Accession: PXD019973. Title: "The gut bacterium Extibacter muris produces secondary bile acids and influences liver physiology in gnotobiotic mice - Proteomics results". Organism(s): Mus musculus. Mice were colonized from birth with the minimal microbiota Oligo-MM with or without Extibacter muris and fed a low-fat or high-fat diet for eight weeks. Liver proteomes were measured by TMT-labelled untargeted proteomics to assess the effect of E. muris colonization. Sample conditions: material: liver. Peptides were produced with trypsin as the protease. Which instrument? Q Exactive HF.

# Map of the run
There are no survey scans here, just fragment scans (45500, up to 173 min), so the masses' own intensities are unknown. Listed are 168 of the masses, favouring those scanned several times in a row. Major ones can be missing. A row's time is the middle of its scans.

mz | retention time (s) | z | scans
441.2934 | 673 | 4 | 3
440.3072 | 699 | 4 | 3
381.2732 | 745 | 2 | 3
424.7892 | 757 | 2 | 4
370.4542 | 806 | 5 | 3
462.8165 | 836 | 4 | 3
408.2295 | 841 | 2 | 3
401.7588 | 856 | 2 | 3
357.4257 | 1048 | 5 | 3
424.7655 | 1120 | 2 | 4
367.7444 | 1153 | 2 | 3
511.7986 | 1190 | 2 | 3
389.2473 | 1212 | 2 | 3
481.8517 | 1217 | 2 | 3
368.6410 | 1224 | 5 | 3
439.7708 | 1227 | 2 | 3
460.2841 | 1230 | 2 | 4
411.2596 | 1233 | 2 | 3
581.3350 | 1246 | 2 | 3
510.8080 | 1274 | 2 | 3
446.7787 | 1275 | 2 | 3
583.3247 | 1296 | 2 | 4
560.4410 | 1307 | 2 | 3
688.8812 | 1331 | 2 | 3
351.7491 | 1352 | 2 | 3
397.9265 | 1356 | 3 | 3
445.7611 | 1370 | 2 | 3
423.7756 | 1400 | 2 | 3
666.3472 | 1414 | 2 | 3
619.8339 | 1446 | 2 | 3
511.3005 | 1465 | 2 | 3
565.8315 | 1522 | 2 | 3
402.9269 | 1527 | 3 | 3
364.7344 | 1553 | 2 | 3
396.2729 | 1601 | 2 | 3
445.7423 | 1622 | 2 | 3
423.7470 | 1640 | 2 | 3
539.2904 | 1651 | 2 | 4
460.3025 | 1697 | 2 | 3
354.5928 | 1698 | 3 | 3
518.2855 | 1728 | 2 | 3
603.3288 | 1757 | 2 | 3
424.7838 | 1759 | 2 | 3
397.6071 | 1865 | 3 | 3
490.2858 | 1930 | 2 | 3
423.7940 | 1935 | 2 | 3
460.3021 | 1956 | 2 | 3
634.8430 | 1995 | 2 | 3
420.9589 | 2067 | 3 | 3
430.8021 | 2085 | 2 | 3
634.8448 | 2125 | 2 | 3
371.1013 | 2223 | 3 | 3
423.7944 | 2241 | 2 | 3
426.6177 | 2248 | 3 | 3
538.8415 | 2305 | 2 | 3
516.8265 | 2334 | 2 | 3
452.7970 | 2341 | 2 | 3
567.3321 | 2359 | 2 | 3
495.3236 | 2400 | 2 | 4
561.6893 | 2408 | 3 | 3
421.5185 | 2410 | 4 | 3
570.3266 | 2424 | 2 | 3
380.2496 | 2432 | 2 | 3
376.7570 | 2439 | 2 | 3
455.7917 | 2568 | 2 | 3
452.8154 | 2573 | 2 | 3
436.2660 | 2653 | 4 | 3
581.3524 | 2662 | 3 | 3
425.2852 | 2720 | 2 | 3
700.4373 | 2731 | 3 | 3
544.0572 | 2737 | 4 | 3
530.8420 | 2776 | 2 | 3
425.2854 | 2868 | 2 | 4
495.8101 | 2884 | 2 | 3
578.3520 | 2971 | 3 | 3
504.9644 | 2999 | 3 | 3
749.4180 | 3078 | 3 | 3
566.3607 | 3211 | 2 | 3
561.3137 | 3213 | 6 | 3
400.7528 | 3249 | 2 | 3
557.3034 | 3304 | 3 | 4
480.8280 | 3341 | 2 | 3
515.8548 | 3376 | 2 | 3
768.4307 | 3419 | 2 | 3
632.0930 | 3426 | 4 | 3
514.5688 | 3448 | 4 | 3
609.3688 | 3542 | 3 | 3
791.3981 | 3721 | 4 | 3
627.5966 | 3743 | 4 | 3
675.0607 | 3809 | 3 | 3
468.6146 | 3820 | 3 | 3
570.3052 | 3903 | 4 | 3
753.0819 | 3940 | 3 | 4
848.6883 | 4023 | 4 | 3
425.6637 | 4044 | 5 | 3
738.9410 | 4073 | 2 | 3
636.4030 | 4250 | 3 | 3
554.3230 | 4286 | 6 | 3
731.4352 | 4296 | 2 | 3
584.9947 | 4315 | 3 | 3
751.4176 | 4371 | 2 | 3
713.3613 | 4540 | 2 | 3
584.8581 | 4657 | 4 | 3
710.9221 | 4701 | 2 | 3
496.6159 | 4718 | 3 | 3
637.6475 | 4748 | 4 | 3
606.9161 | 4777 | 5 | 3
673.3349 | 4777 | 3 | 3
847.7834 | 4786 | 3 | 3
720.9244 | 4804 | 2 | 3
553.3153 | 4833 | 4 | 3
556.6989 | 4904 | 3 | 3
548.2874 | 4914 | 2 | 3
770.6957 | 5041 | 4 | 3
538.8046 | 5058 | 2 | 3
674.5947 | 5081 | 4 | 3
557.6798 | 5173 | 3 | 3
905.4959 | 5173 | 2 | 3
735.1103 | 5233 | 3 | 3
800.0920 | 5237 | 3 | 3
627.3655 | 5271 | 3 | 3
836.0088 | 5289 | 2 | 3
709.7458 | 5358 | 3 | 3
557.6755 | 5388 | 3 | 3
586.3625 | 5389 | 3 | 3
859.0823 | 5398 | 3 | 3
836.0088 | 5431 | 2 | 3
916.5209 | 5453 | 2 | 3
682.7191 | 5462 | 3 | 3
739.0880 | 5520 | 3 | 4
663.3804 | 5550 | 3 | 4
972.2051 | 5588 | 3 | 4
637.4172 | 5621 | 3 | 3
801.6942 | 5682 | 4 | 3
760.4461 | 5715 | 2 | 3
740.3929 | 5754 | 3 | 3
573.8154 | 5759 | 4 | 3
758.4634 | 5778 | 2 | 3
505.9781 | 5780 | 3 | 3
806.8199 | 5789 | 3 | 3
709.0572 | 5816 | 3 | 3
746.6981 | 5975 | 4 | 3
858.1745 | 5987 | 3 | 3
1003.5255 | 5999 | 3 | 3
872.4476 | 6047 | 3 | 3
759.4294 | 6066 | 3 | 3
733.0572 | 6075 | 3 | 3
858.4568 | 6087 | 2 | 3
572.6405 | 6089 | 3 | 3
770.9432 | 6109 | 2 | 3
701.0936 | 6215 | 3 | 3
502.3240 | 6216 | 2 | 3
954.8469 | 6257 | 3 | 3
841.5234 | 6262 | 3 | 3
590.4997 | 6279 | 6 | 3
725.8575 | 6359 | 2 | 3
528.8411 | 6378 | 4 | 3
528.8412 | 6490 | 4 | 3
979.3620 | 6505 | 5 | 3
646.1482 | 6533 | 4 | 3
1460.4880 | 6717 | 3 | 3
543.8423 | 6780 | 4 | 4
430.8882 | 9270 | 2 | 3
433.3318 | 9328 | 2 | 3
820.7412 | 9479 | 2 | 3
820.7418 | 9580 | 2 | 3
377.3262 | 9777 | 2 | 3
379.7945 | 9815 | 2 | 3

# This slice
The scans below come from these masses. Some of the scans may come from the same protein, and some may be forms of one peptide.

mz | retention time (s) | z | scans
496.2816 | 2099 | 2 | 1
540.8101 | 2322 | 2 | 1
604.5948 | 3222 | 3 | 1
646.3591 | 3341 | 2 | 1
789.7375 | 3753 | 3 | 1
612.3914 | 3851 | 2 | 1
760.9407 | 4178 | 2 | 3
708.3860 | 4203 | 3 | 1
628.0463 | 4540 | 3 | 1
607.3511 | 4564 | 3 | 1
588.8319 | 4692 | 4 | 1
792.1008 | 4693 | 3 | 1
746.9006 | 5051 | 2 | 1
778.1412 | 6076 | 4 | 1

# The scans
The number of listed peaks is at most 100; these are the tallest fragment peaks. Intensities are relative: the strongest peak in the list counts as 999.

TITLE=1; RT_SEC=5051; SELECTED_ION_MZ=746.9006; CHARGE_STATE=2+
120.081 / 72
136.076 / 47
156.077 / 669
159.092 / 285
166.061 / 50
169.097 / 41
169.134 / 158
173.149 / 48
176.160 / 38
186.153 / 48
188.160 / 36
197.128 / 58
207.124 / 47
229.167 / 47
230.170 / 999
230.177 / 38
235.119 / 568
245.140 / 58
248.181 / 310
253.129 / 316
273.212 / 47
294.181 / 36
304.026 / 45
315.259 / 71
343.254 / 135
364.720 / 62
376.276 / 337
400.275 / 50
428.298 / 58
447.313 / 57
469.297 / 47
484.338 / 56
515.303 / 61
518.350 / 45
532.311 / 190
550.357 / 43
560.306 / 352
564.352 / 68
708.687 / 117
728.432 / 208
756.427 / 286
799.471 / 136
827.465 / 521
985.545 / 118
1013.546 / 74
Annotation:
y1 156.077
imm W 159.092
int. PV-CO 169.134
int. PV 197.128
whole tag 230.170
y2-H2O 235.119
y2 253.129
a1 315.259
b1 343.254
b2 400.275
a3 532.311
b3 560.306
a5 728.432
b5 756.427
a6 799.471
b6 827.465
a7 985.545
b7 1013.546
Interpretation: [+229.1629]-LGC[+57.0215]PVAWINPH
Conf.: 99%

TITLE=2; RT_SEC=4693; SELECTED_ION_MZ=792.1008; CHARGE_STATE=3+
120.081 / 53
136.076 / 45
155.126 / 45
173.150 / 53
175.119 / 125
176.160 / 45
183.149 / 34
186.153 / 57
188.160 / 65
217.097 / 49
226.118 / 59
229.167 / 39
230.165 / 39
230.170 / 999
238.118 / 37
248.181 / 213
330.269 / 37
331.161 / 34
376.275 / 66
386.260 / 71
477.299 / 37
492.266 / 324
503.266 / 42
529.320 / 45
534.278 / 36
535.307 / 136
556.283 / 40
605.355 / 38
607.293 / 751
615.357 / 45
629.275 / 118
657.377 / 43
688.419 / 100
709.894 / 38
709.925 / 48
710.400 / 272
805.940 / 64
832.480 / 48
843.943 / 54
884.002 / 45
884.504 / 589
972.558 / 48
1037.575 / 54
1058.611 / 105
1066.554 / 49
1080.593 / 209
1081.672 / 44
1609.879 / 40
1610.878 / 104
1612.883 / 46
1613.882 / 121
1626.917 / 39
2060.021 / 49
Annotation:
imm F 120.081
whole tag 230.170
y3 331.161
b2 492.266
b3 607.293
y4 688.419
b8-H2O++ 709.894
b10++ 843.943
y11++ 884.504
y7 1037.575
Interpretation: [+229.1629]-FDDPK[+229.1629]FEVIDK[+229.1629]PQS + a sodium ion in place of a proton (+21.982 Da) (site open)
Conf.: 40%
Competing matches: something else, 60%

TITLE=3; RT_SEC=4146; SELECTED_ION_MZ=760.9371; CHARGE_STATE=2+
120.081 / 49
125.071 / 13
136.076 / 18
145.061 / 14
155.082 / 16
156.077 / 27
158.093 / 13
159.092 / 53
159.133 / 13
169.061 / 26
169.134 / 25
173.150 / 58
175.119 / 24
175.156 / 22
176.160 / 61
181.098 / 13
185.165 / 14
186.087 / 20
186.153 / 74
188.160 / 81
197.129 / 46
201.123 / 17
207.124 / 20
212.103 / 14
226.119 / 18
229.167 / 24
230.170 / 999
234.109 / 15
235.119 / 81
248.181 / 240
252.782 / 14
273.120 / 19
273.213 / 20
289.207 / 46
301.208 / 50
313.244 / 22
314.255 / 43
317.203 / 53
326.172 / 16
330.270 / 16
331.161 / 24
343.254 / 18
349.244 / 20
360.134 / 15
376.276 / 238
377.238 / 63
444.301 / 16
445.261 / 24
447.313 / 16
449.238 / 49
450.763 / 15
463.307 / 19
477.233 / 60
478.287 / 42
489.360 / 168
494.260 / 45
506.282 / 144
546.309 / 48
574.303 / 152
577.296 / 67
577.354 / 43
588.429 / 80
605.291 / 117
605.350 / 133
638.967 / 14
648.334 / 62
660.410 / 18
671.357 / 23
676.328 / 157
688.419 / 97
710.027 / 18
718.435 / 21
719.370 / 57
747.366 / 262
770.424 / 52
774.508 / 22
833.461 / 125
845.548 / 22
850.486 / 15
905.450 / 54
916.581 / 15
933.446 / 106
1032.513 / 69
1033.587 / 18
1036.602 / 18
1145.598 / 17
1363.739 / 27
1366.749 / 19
Annotation:
imm W 159.092
whole tag 230.170
a1 289.207
b1 317.203
int. C[+57.0215]QA 360.134
y1 376.276
a2 449.238
b2 477.233
y2 489.360
a3 577.296
y3 588.429
b3 605.291
a4 648.334
b4 676.328
a5 719.370
b5 747.366
y4 774.508
y5 845.548
a6 905.450
y6 916.581
b6 933.446
b7 1032.513
b8 1145.598
Interpretation: [+229.1629]-SC[+57.0215]QAAWVLK[+229.1629]
Conf.: 99%
Likely interfering peptide: [+229.1629]-FEVIDK[+229.1629]PQS/2 at m/z 760.94, with y2 234.109, y3 331.161, b2 506.282, b3 605.350, y4 688.419, b4 718.435, b5 833.461

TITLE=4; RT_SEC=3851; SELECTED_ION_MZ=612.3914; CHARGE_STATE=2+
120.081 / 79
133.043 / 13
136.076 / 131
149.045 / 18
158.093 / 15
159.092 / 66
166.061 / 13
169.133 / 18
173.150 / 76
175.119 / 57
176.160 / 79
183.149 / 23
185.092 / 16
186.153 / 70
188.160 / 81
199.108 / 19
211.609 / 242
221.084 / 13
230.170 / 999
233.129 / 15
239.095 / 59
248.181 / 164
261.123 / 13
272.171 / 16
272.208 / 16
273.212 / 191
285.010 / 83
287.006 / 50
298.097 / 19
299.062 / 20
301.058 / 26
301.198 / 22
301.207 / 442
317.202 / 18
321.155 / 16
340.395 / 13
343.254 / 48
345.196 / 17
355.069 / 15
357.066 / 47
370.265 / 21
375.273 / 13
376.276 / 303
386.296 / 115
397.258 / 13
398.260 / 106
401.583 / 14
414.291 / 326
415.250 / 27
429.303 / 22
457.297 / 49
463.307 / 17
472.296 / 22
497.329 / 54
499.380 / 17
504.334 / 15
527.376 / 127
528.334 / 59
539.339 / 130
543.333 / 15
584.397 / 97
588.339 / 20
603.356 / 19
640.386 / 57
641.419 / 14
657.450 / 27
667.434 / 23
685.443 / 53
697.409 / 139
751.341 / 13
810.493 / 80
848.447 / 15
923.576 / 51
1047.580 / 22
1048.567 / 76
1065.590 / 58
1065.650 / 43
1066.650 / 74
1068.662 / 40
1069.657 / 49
Annotation:
imm Y 136.076
whole tag 230.170
a1 273.212
b1 301.207
y1 376.276
a2 386.296
b2 414.291
a3 499.380
b3 527.376
y2 539.339
b4 584.397
y3 640.386
a5 657.450
b5-H2O 667.434
b5 685.443
y4 697.409
y5 810.493
y6 923.576
Interpretation: [+229.1629]-ALLGTYK[+229.1629]
Conf.: 99%

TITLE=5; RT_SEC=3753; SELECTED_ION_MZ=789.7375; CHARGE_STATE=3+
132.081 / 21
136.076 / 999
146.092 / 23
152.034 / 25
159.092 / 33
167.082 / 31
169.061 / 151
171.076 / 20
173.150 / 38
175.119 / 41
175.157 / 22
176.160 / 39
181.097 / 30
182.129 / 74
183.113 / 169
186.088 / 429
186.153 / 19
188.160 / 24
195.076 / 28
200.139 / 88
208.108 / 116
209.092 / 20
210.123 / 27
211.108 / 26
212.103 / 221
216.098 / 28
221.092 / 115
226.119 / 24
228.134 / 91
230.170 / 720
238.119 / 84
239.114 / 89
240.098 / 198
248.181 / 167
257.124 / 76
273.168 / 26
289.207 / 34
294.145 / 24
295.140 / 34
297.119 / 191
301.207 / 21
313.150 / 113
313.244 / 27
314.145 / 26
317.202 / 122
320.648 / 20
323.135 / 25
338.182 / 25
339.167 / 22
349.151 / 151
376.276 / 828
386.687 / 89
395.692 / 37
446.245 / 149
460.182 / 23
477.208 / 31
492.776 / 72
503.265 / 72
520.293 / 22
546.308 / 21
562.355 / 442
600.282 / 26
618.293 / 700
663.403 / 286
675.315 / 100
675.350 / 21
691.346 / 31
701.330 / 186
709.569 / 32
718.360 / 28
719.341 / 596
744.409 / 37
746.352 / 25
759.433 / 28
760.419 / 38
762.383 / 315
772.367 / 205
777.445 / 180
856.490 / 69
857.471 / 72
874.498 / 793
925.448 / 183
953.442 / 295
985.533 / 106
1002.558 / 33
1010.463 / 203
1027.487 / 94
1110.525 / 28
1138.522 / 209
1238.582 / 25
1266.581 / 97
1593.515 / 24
Annotation:
imm Y 136.076
imm W 159.092
int. GQ 186.088
int. QV-CO 200.139
int. PN 212.103
int. NT 216.098
int. YG 221.092
int. QP 226.119
int. QV 228.134
whole tag 230.170
int. QQ 257.124
y2-NH3++ 273.168
a1 289.207
int. PNT-H2O 295.140
int. PNT 313.150
int. GQQ 314.145
b1 317.202
int. YGQ 349.151
y1 376.276
b2 446.245
int. YGQQ 477.208
y6-H2O++ 492.776
b3 503.265
y2 562.355
b4-H2O 600.282
b4 618.293
y3 663.403
a5 691.346
b5-H2O 701.330
b5 719.341
y4-H2O 759.433
y4-NH3 760.419
b6-H2O 772.367
y4 777.445
y5-H2O 856.490
y5-NH3 857.471
y5 874.498
a7 925.448
b7 953.442
y6-NH3 985.533
y6 1002.558
b8 1010.463
a9 1110.525
b9 1138.522
a10 1238.582
b10 1266.581
Interpretation: [+229.1629]-SEGDTAYGQQVQPNTWK[+229.1629]
Conf.: 99%

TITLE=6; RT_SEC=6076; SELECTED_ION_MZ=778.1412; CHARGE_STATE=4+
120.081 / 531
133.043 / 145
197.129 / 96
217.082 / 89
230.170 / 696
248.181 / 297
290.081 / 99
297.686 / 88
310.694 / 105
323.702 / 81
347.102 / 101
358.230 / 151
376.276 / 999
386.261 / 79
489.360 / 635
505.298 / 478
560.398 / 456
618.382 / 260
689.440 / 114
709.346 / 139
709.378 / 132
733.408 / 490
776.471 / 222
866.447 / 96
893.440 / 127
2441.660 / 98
Annotation:
imm F 120.081
imm C(cam) 133.043
int. SE 217.082
whole tag 230.170
int. C[+57.0215]E 290.081
int. C[+57.0215]EG 347.102
b1 358.230
y1 376.276
y2 489.360
b2 505.298
y3 560.398
b3 618.382
y4 689.440
b4 733.408
y5 776.471
b5 893.440
Interpretation: [+229.1629]-QFLDC[+57.0215]STTQSDLTLC[+57.0215]EGFSEALK[+229.1629] selected as M+1
Conf.: 90%

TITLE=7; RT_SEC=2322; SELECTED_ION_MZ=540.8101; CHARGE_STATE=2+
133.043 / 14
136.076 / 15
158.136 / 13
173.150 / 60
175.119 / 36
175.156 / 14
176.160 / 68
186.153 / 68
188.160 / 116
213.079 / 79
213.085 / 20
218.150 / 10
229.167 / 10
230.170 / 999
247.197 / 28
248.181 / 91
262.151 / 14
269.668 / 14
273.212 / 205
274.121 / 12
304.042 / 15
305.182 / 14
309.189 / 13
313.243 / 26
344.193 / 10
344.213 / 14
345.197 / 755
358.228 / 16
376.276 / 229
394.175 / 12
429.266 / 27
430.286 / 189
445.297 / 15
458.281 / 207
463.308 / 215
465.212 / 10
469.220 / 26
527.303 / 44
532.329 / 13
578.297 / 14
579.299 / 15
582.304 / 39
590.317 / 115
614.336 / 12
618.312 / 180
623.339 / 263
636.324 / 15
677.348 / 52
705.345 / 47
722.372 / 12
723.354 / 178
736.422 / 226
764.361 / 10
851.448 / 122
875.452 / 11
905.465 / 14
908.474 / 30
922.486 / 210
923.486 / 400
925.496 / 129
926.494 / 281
Annotation: nothing assigned
Interpretation: unknown

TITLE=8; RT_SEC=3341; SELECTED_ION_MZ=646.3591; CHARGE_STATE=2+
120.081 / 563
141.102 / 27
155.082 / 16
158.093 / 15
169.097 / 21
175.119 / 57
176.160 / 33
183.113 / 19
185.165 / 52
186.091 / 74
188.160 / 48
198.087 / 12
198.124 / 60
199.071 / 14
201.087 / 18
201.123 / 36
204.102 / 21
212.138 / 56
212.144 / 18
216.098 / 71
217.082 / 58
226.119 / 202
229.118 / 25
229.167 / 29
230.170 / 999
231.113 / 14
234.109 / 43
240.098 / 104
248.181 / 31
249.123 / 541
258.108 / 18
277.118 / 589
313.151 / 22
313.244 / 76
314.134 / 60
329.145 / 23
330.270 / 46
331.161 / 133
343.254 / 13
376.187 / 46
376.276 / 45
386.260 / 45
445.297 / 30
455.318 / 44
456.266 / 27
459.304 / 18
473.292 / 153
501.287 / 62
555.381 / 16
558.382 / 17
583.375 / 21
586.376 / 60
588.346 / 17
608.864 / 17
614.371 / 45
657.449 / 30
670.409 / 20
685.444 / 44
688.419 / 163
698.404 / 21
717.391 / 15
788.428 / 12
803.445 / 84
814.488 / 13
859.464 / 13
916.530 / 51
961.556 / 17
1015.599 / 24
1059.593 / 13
Annotation:
imm F 120.081
int. PQ-CO 198.124
int. EV-CO 201.123
y2-H2O 216.098
y2-NH3 217.082
int. PQ 226.119
int. EV 229.118
whole tag 230.170
y2 234.109
a2 249.123
b2 277.118
y3-H2O 313.151
y3-NH3 314.134
y3 331.161
b3 376.187
int. DK[+229.1629]-CO 445.297
int. K[+229.1629]P 455.318
int. DK[+229.1629] 473.292
int. K[+229.1629]PQ 583.375
int. IDK[+229.1629] 586.376
y4-H2O 670.409
int. VIDK[+229.1629] 685.444
y4 688.419
int. DK[+229.1629]PQ 698.404
y5 803.445
y6 916.530
b6 961.556
y7 1015.599
Interpretation: FEVIDK[+229.1629]PQS
Conf.: 99%

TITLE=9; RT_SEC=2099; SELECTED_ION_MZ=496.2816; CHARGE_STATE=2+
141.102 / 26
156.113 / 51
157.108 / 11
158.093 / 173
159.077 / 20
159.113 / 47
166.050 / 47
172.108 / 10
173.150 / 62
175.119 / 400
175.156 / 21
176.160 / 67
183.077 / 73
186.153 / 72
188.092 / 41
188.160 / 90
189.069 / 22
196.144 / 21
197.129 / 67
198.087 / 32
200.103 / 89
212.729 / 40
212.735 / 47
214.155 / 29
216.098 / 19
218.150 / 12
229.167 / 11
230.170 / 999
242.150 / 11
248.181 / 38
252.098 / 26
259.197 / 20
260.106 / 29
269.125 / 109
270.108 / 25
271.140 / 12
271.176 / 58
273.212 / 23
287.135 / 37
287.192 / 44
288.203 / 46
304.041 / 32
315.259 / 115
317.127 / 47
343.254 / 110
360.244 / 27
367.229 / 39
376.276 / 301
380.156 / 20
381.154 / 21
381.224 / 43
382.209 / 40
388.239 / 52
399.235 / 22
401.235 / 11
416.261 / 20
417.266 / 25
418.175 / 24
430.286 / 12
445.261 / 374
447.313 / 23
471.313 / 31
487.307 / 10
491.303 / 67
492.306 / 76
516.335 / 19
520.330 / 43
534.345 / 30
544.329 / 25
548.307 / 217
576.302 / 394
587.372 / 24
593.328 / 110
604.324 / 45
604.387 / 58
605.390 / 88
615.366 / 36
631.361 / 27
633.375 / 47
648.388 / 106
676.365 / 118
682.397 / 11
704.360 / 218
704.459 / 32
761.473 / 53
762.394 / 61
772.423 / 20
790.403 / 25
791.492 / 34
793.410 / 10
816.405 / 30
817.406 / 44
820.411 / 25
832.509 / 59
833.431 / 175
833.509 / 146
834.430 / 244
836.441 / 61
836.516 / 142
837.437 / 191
Annotation:
y1-H2O 157.108
y1-NH3 158.093
y1 175.119
whole tag 230.170
a1 259.197
y2-NH3 271.176
b1 287.192
y2 288.203
int. GMQ 317.127
a2 360.244
b2 388.239
y3-NH3 399.235
y3 416.261
a3 417.266
int. TGMQ 418.175
b3 445.261
a4 548.307
b4 576.302
y5 604.324
a5 676.365
b5 704.360
Interpretation: [+229.1629]-GTGMQIR
Conf.: 95%

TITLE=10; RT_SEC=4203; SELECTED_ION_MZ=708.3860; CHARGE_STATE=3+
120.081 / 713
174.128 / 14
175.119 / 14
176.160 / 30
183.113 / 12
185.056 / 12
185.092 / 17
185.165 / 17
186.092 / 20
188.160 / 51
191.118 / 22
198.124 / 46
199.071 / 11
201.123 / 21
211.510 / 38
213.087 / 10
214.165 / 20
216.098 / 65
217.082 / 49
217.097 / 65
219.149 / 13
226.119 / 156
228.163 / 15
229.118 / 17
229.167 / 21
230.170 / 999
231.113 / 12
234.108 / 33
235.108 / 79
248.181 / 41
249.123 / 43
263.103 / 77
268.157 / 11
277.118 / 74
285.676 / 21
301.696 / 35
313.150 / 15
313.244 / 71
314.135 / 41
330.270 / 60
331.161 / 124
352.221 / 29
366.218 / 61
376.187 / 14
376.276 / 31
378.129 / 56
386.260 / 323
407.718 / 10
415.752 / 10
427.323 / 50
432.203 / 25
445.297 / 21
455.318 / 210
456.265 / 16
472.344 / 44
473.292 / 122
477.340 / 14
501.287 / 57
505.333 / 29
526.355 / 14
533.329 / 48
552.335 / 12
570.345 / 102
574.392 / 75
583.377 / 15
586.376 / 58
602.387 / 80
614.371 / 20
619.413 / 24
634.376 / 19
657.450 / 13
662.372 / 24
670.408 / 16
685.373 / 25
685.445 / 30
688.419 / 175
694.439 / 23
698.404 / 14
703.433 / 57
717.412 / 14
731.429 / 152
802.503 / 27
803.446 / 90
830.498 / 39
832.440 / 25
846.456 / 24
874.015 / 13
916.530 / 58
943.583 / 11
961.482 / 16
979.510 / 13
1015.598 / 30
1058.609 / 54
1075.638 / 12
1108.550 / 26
Compared with scan 8, this peptide measures about 831.43 Da heavier. Recurring here: scan 8's y2, y3, y4, y5, y6 and y7. Moved by the same mass: scan 8's b2 to 1108.550 (b7 here).
Annotation:
imm F 120.081
y2-H2O 216.098
y2-NH3 217.082
whole tag 230.170
y2 234.108
a2 235.108
b2 263.103
y3-H2O 313.150
y3-NH3 314.135
y3 331.161
int. FEV 376.187
b3 378.129
b5-H2O++ 407.718
int. DPK[+229.1629] 570.345
int. K[+229.1629]PQ 583.377
int. IDK[+229.1629] 586.376
int. PK[+229.1629]F 602.387
int. K[+229.1629]FE 634.376
y4-H2O 670.408
int. DDPK[+229.1629] 685.373
int. VIDK[+229.1629] 685.445
y4 688.419
int. DK[+229.1629]PQ 698.404
int. DPK[+229.1629]F 717.412
int. PK[+229.1629]FE 731.429
y5 803.446
int. PK[+229.1629]FEV 830.498
b5 832.440
y6 916.530
int. PK[+229.1629]FEVI 943.583
b6 979.510
y7 1015.598
b7 1108.550
Interpretation: FDDPK[+229.1629]FEVIDK[+229.1629]PQS
Conf.: 99%

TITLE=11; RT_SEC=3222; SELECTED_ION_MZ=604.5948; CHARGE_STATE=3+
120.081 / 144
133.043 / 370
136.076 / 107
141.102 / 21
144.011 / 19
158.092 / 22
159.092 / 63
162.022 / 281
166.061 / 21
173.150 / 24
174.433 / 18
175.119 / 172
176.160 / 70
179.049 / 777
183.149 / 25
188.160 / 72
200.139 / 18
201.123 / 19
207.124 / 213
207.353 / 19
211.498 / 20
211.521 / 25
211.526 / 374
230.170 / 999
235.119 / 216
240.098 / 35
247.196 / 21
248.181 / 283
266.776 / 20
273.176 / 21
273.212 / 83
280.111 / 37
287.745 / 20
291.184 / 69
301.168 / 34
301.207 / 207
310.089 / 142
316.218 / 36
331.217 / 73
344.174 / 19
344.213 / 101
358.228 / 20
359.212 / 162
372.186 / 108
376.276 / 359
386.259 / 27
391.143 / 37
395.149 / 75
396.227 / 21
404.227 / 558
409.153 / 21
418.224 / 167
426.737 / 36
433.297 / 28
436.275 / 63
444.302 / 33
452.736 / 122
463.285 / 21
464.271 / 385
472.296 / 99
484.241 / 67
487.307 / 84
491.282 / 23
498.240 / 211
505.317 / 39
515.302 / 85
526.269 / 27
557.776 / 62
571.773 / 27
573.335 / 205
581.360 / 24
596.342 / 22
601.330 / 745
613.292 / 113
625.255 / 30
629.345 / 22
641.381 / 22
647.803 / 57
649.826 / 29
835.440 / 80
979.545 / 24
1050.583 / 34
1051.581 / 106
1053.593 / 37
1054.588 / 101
Annotation:
imm F 120.081
imm C(cam) 133.043
imm Y 136.076
y1 179.049
whole tag 230.170
a1 273.212
b3++ 301.168
b1 301.207
y2 310.089
y3-H2O 391.143
int. PHC[+57.0215] 395.149
y3 409.153
b5++ 418.224
a2 436.275
b2 464.271
b6++ 498.240
b7++ 571.773
a3 573.335
b3 601.330
b8-H2O++ 613.292
b5 835.440
Interpretation: [+229.1629]-AYHPHC[+57.0215]FTC[+57.0215]VMC[+57.0215]
Conf.: 99%

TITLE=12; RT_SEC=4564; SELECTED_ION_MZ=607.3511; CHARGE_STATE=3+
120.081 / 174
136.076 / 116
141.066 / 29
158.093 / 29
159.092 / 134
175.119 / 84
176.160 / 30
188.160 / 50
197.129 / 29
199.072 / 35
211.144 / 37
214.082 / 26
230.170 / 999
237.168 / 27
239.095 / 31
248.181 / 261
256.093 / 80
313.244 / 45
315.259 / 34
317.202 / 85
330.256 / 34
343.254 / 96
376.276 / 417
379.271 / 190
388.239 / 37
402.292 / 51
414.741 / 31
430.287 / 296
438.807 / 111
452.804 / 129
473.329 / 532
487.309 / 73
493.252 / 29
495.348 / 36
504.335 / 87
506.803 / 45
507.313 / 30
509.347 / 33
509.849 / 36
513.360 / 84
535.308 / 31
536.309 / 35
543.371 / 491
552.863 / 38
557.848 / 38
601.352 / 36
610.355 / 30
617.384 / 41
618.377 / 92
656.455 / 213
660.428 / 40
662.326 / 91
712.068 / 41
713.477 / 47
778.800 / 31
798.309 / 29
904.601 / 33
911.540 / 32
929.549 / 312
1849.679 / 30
Annotation:
whole tag 230.170
b1 317.202
y1 376.276
a2 402.292
b2 430.287
y2-NH3 487.309
y2 504.335
b3 543.371
p-H2O+++ 601.352
y3 618.377
b4 656.455
b5 713.477
b7-H2O 911.540
b7 929.549
Interpretation: [+229.1629]-SLLLGTDMAANQK[+229.1629]
Conf.: 99%

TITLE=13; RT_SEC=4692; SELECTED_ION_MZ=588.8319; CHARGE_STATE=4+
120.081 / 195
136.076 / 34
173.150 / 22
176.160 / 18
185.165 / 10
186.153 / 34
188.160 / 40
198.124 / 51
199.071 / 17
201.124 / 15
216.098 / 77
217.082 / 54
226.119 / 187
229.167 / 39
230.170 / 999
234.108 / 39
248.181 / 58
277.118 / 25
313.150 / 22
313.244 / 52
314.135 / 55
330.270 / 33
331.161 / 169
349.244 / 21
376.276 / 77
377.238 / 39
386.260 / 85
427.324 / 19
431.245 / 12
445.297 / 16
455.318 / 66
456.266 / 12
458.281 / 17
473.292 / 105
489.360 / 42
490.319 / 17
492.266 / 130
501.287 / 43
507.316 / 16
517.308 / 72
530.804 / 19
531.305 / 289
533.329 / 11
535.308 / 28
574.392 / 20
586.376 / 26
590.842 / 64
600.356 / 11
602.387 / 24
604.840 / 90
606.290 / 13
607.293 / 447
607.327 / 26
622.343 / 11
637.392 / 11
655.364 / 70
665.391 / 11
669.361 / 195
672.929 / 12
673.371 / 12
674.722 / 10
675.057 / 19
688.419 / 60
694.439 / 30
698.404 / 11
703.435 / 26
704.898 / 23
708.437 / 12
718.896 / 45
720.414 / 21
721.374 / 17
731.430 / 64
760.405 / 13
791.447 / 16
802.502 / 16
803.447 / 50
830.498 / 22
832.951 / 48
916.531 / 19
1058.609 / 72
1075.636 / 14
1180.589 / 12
Compared with scan 10, this peptide measures about 229.16 Da heavier. Recurring here: scan 10's y2, y3, y4, y5 and y6. Moved by the same mass: that scan's b2 to 492.266, b3 to 607.293.
Annotation:
imm F 120.081
int. PQ-CO 198.124
y2-H2O 216.098
y2-NH3 217.082
int. PQ 226.119
whole tag 230.170
y2 234.108
int. FE 277.118
y3-H2O 313.150
y3-NH3 314.135
y3 331.161
a1 349.244
b1 377.238
int. PK[+229.1629]-CO 427.324
int. DK[+229.1629]-CO 445.297
int. PK[+229.1629] 455.318
int. DK[+229.1629] 473.292
b2 492.266
b5++ 531.305
int. IDK[+229.1629] 586.376
int. PK[+229.1629]F 602.387
b6++ 604.840
b3 607.293
b7++ 669.361
b11+++ 674.722
b11+++ isotope 675.057
y4 688.419
int. DK[+229.1629]PQ 698.404
b8++ 718.896
int. PK[+229.1629]FE 731.430
y5 803.447
int. PK[+229.1629]FEV 830.498
b10++ 832.951
y6 916.531
Interpretation: [+229.1629]-FDDPK[+229.1629]FEVIDK[+229.1629]PQS
Conf.: 99%

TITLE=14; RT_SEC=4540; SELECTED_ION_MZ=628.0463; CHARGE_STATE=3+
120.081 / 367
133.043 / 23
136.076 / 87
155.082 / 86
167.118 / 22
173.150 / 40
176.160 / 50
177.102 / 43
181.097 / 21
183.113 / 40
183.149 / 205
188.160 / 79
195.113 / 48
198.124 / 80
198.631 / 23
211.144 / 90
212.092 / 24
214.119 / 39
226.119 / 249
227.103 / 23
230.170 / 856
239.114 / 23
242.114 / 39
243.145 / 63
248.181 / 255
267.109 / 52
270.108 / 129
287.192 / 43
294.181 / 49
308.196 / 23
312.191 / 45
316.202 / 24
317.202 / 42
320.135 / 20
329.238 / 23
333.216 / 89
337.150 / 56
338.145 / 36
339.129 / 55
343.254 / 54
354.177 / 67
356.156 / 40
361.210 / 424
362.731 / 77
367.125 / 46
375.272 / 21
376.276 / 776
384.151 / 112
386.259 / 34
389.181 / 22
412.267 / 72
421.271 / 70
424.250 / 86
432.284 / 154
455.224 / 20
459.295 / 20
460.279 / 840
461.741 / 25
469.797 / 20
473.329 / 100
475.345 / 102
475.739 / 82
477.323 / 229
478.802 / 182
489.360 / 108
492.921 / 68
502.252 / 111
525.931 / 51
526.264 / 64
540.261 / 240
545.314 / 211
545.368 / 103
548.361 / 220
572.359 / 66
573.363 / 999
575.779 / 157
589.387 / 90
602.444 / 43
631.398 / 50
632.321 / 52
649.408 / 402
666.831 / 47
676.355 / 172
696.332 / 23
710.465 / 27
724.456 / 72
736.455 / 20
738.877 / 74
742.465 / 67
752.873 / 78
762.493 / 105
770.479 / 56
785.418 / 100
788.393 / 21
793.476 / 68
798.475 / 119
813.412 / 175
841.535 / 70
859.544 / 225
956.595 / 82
Annotation:
int. PP-CO 167.118
int. IP-CO 183.149
int. PP 195.113
int. PQ-CO 198.124
int. IP 211.144
int. PQ 226.119
whole tag 230.170
int. PLT-H2O 294.181
int. PPL 308.196
int. PLT 312.191
y4-H2O++ 316.202
a1 333.216
int. PQQ 354.177
b1 361.210
y1 376.276
y6-H2O++ 421.271
a2 432.284
b2 460.279
y7-H2O++ 469.797
y2 477.323
y7++ 478.802
a3 545.368
y3 548.361
b3 573.363
y4-H2O 631.398
y4 649.408
y5 762.493
a5 770.479
b5 798.475
y6-H2O 841.535
y6 859.544
y7 956.595
Interpretation: [+229.1629]-MVIPQQPPLTATK[+229.1629]
Conf.: 99%

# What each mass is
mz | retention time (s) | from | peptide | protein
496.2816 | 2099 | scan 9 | [+229.1629]-GTGMQIR | Dnaja1
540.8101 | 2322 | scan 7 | no label | -
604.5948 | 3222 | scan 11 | [+229.1629]-AYHPHC[+57.0215]FTC[+57.0215]VMC[+57.0215] | Lpp
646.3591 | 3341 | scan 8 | FEVIDK[+229.1629]PQS | Atp5pf
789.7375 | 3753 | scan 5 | [+229.1629]-SEGDTAYGQQVQPNTWK[+229.1629] | Lpp
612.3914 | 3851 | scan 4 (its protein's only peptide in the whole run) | [+229.1629]-ALLGTYK[+229.1629] | Litaf (rests on one peptide)
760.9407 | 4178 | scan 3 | [+229.1629]-SC[+57.0215]QAAWVLK[+229.1629] | Slc27a5
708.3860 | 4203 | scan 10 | FDDPK[+229.1629]FEVIDK[+229.1629]PQS | Atp5pf
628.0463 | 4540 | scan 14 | [+229.1629]-MVIPQQPPLTATK[+229.1629] | Lpp
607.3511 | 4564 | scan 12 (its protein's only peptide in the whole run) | [+229.1629]-SLLLGTDMAANQK[+229.1629] | Pyroxd2 (rests on one peptide)
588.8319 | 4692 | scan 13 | [+229.1629]-FDDPK[+229.1629]FEVIDK[+229.1629]PQS | Atp5pf
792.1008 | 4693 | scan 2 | [+229.1629]-FDDPK[+229.1629]FEVIDK[+229.1629]PQS with a sodium ion in place of a proton (+21.982 Da); the site is not settled (only a guess) | Atp5pf, if the peptide is right
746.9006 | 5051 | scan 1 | [+229.1629]-LGC[+57.0215]PVAWINPH | Slc27a5
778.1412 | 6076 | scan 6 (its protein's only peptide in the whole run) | [+229.1629]-QFLDC[+57.0215]STTQSDLTLC[+57.0215]EGFSEALK[+229.1629] selected as M+1 | Chchd10 (rests on one peptide)

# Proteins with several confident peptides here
- Scans 1 and 3: 2 peptides of Long-chain fatty acid transport protein 5 (Slc27a5, Q4LDG0). These scans cover residues 151-159 and 196-206 of its 689 residues.
- Scans 5, 11 and 14: 3 peptides of Lipoma-preferred partner homolog (Lpp, Q8BFW7). These scans cover residues 165-177, 312-328 and 495-506 of its 613 residues.
- Scans 8, 10 and 13: 2 peptides of ATP synthase peripheral stalk subunit F6, mitochondrial (Atp5pf, P97450). These scans cover residues 95-108 of its 108 residues. Scan 2 may belong here too.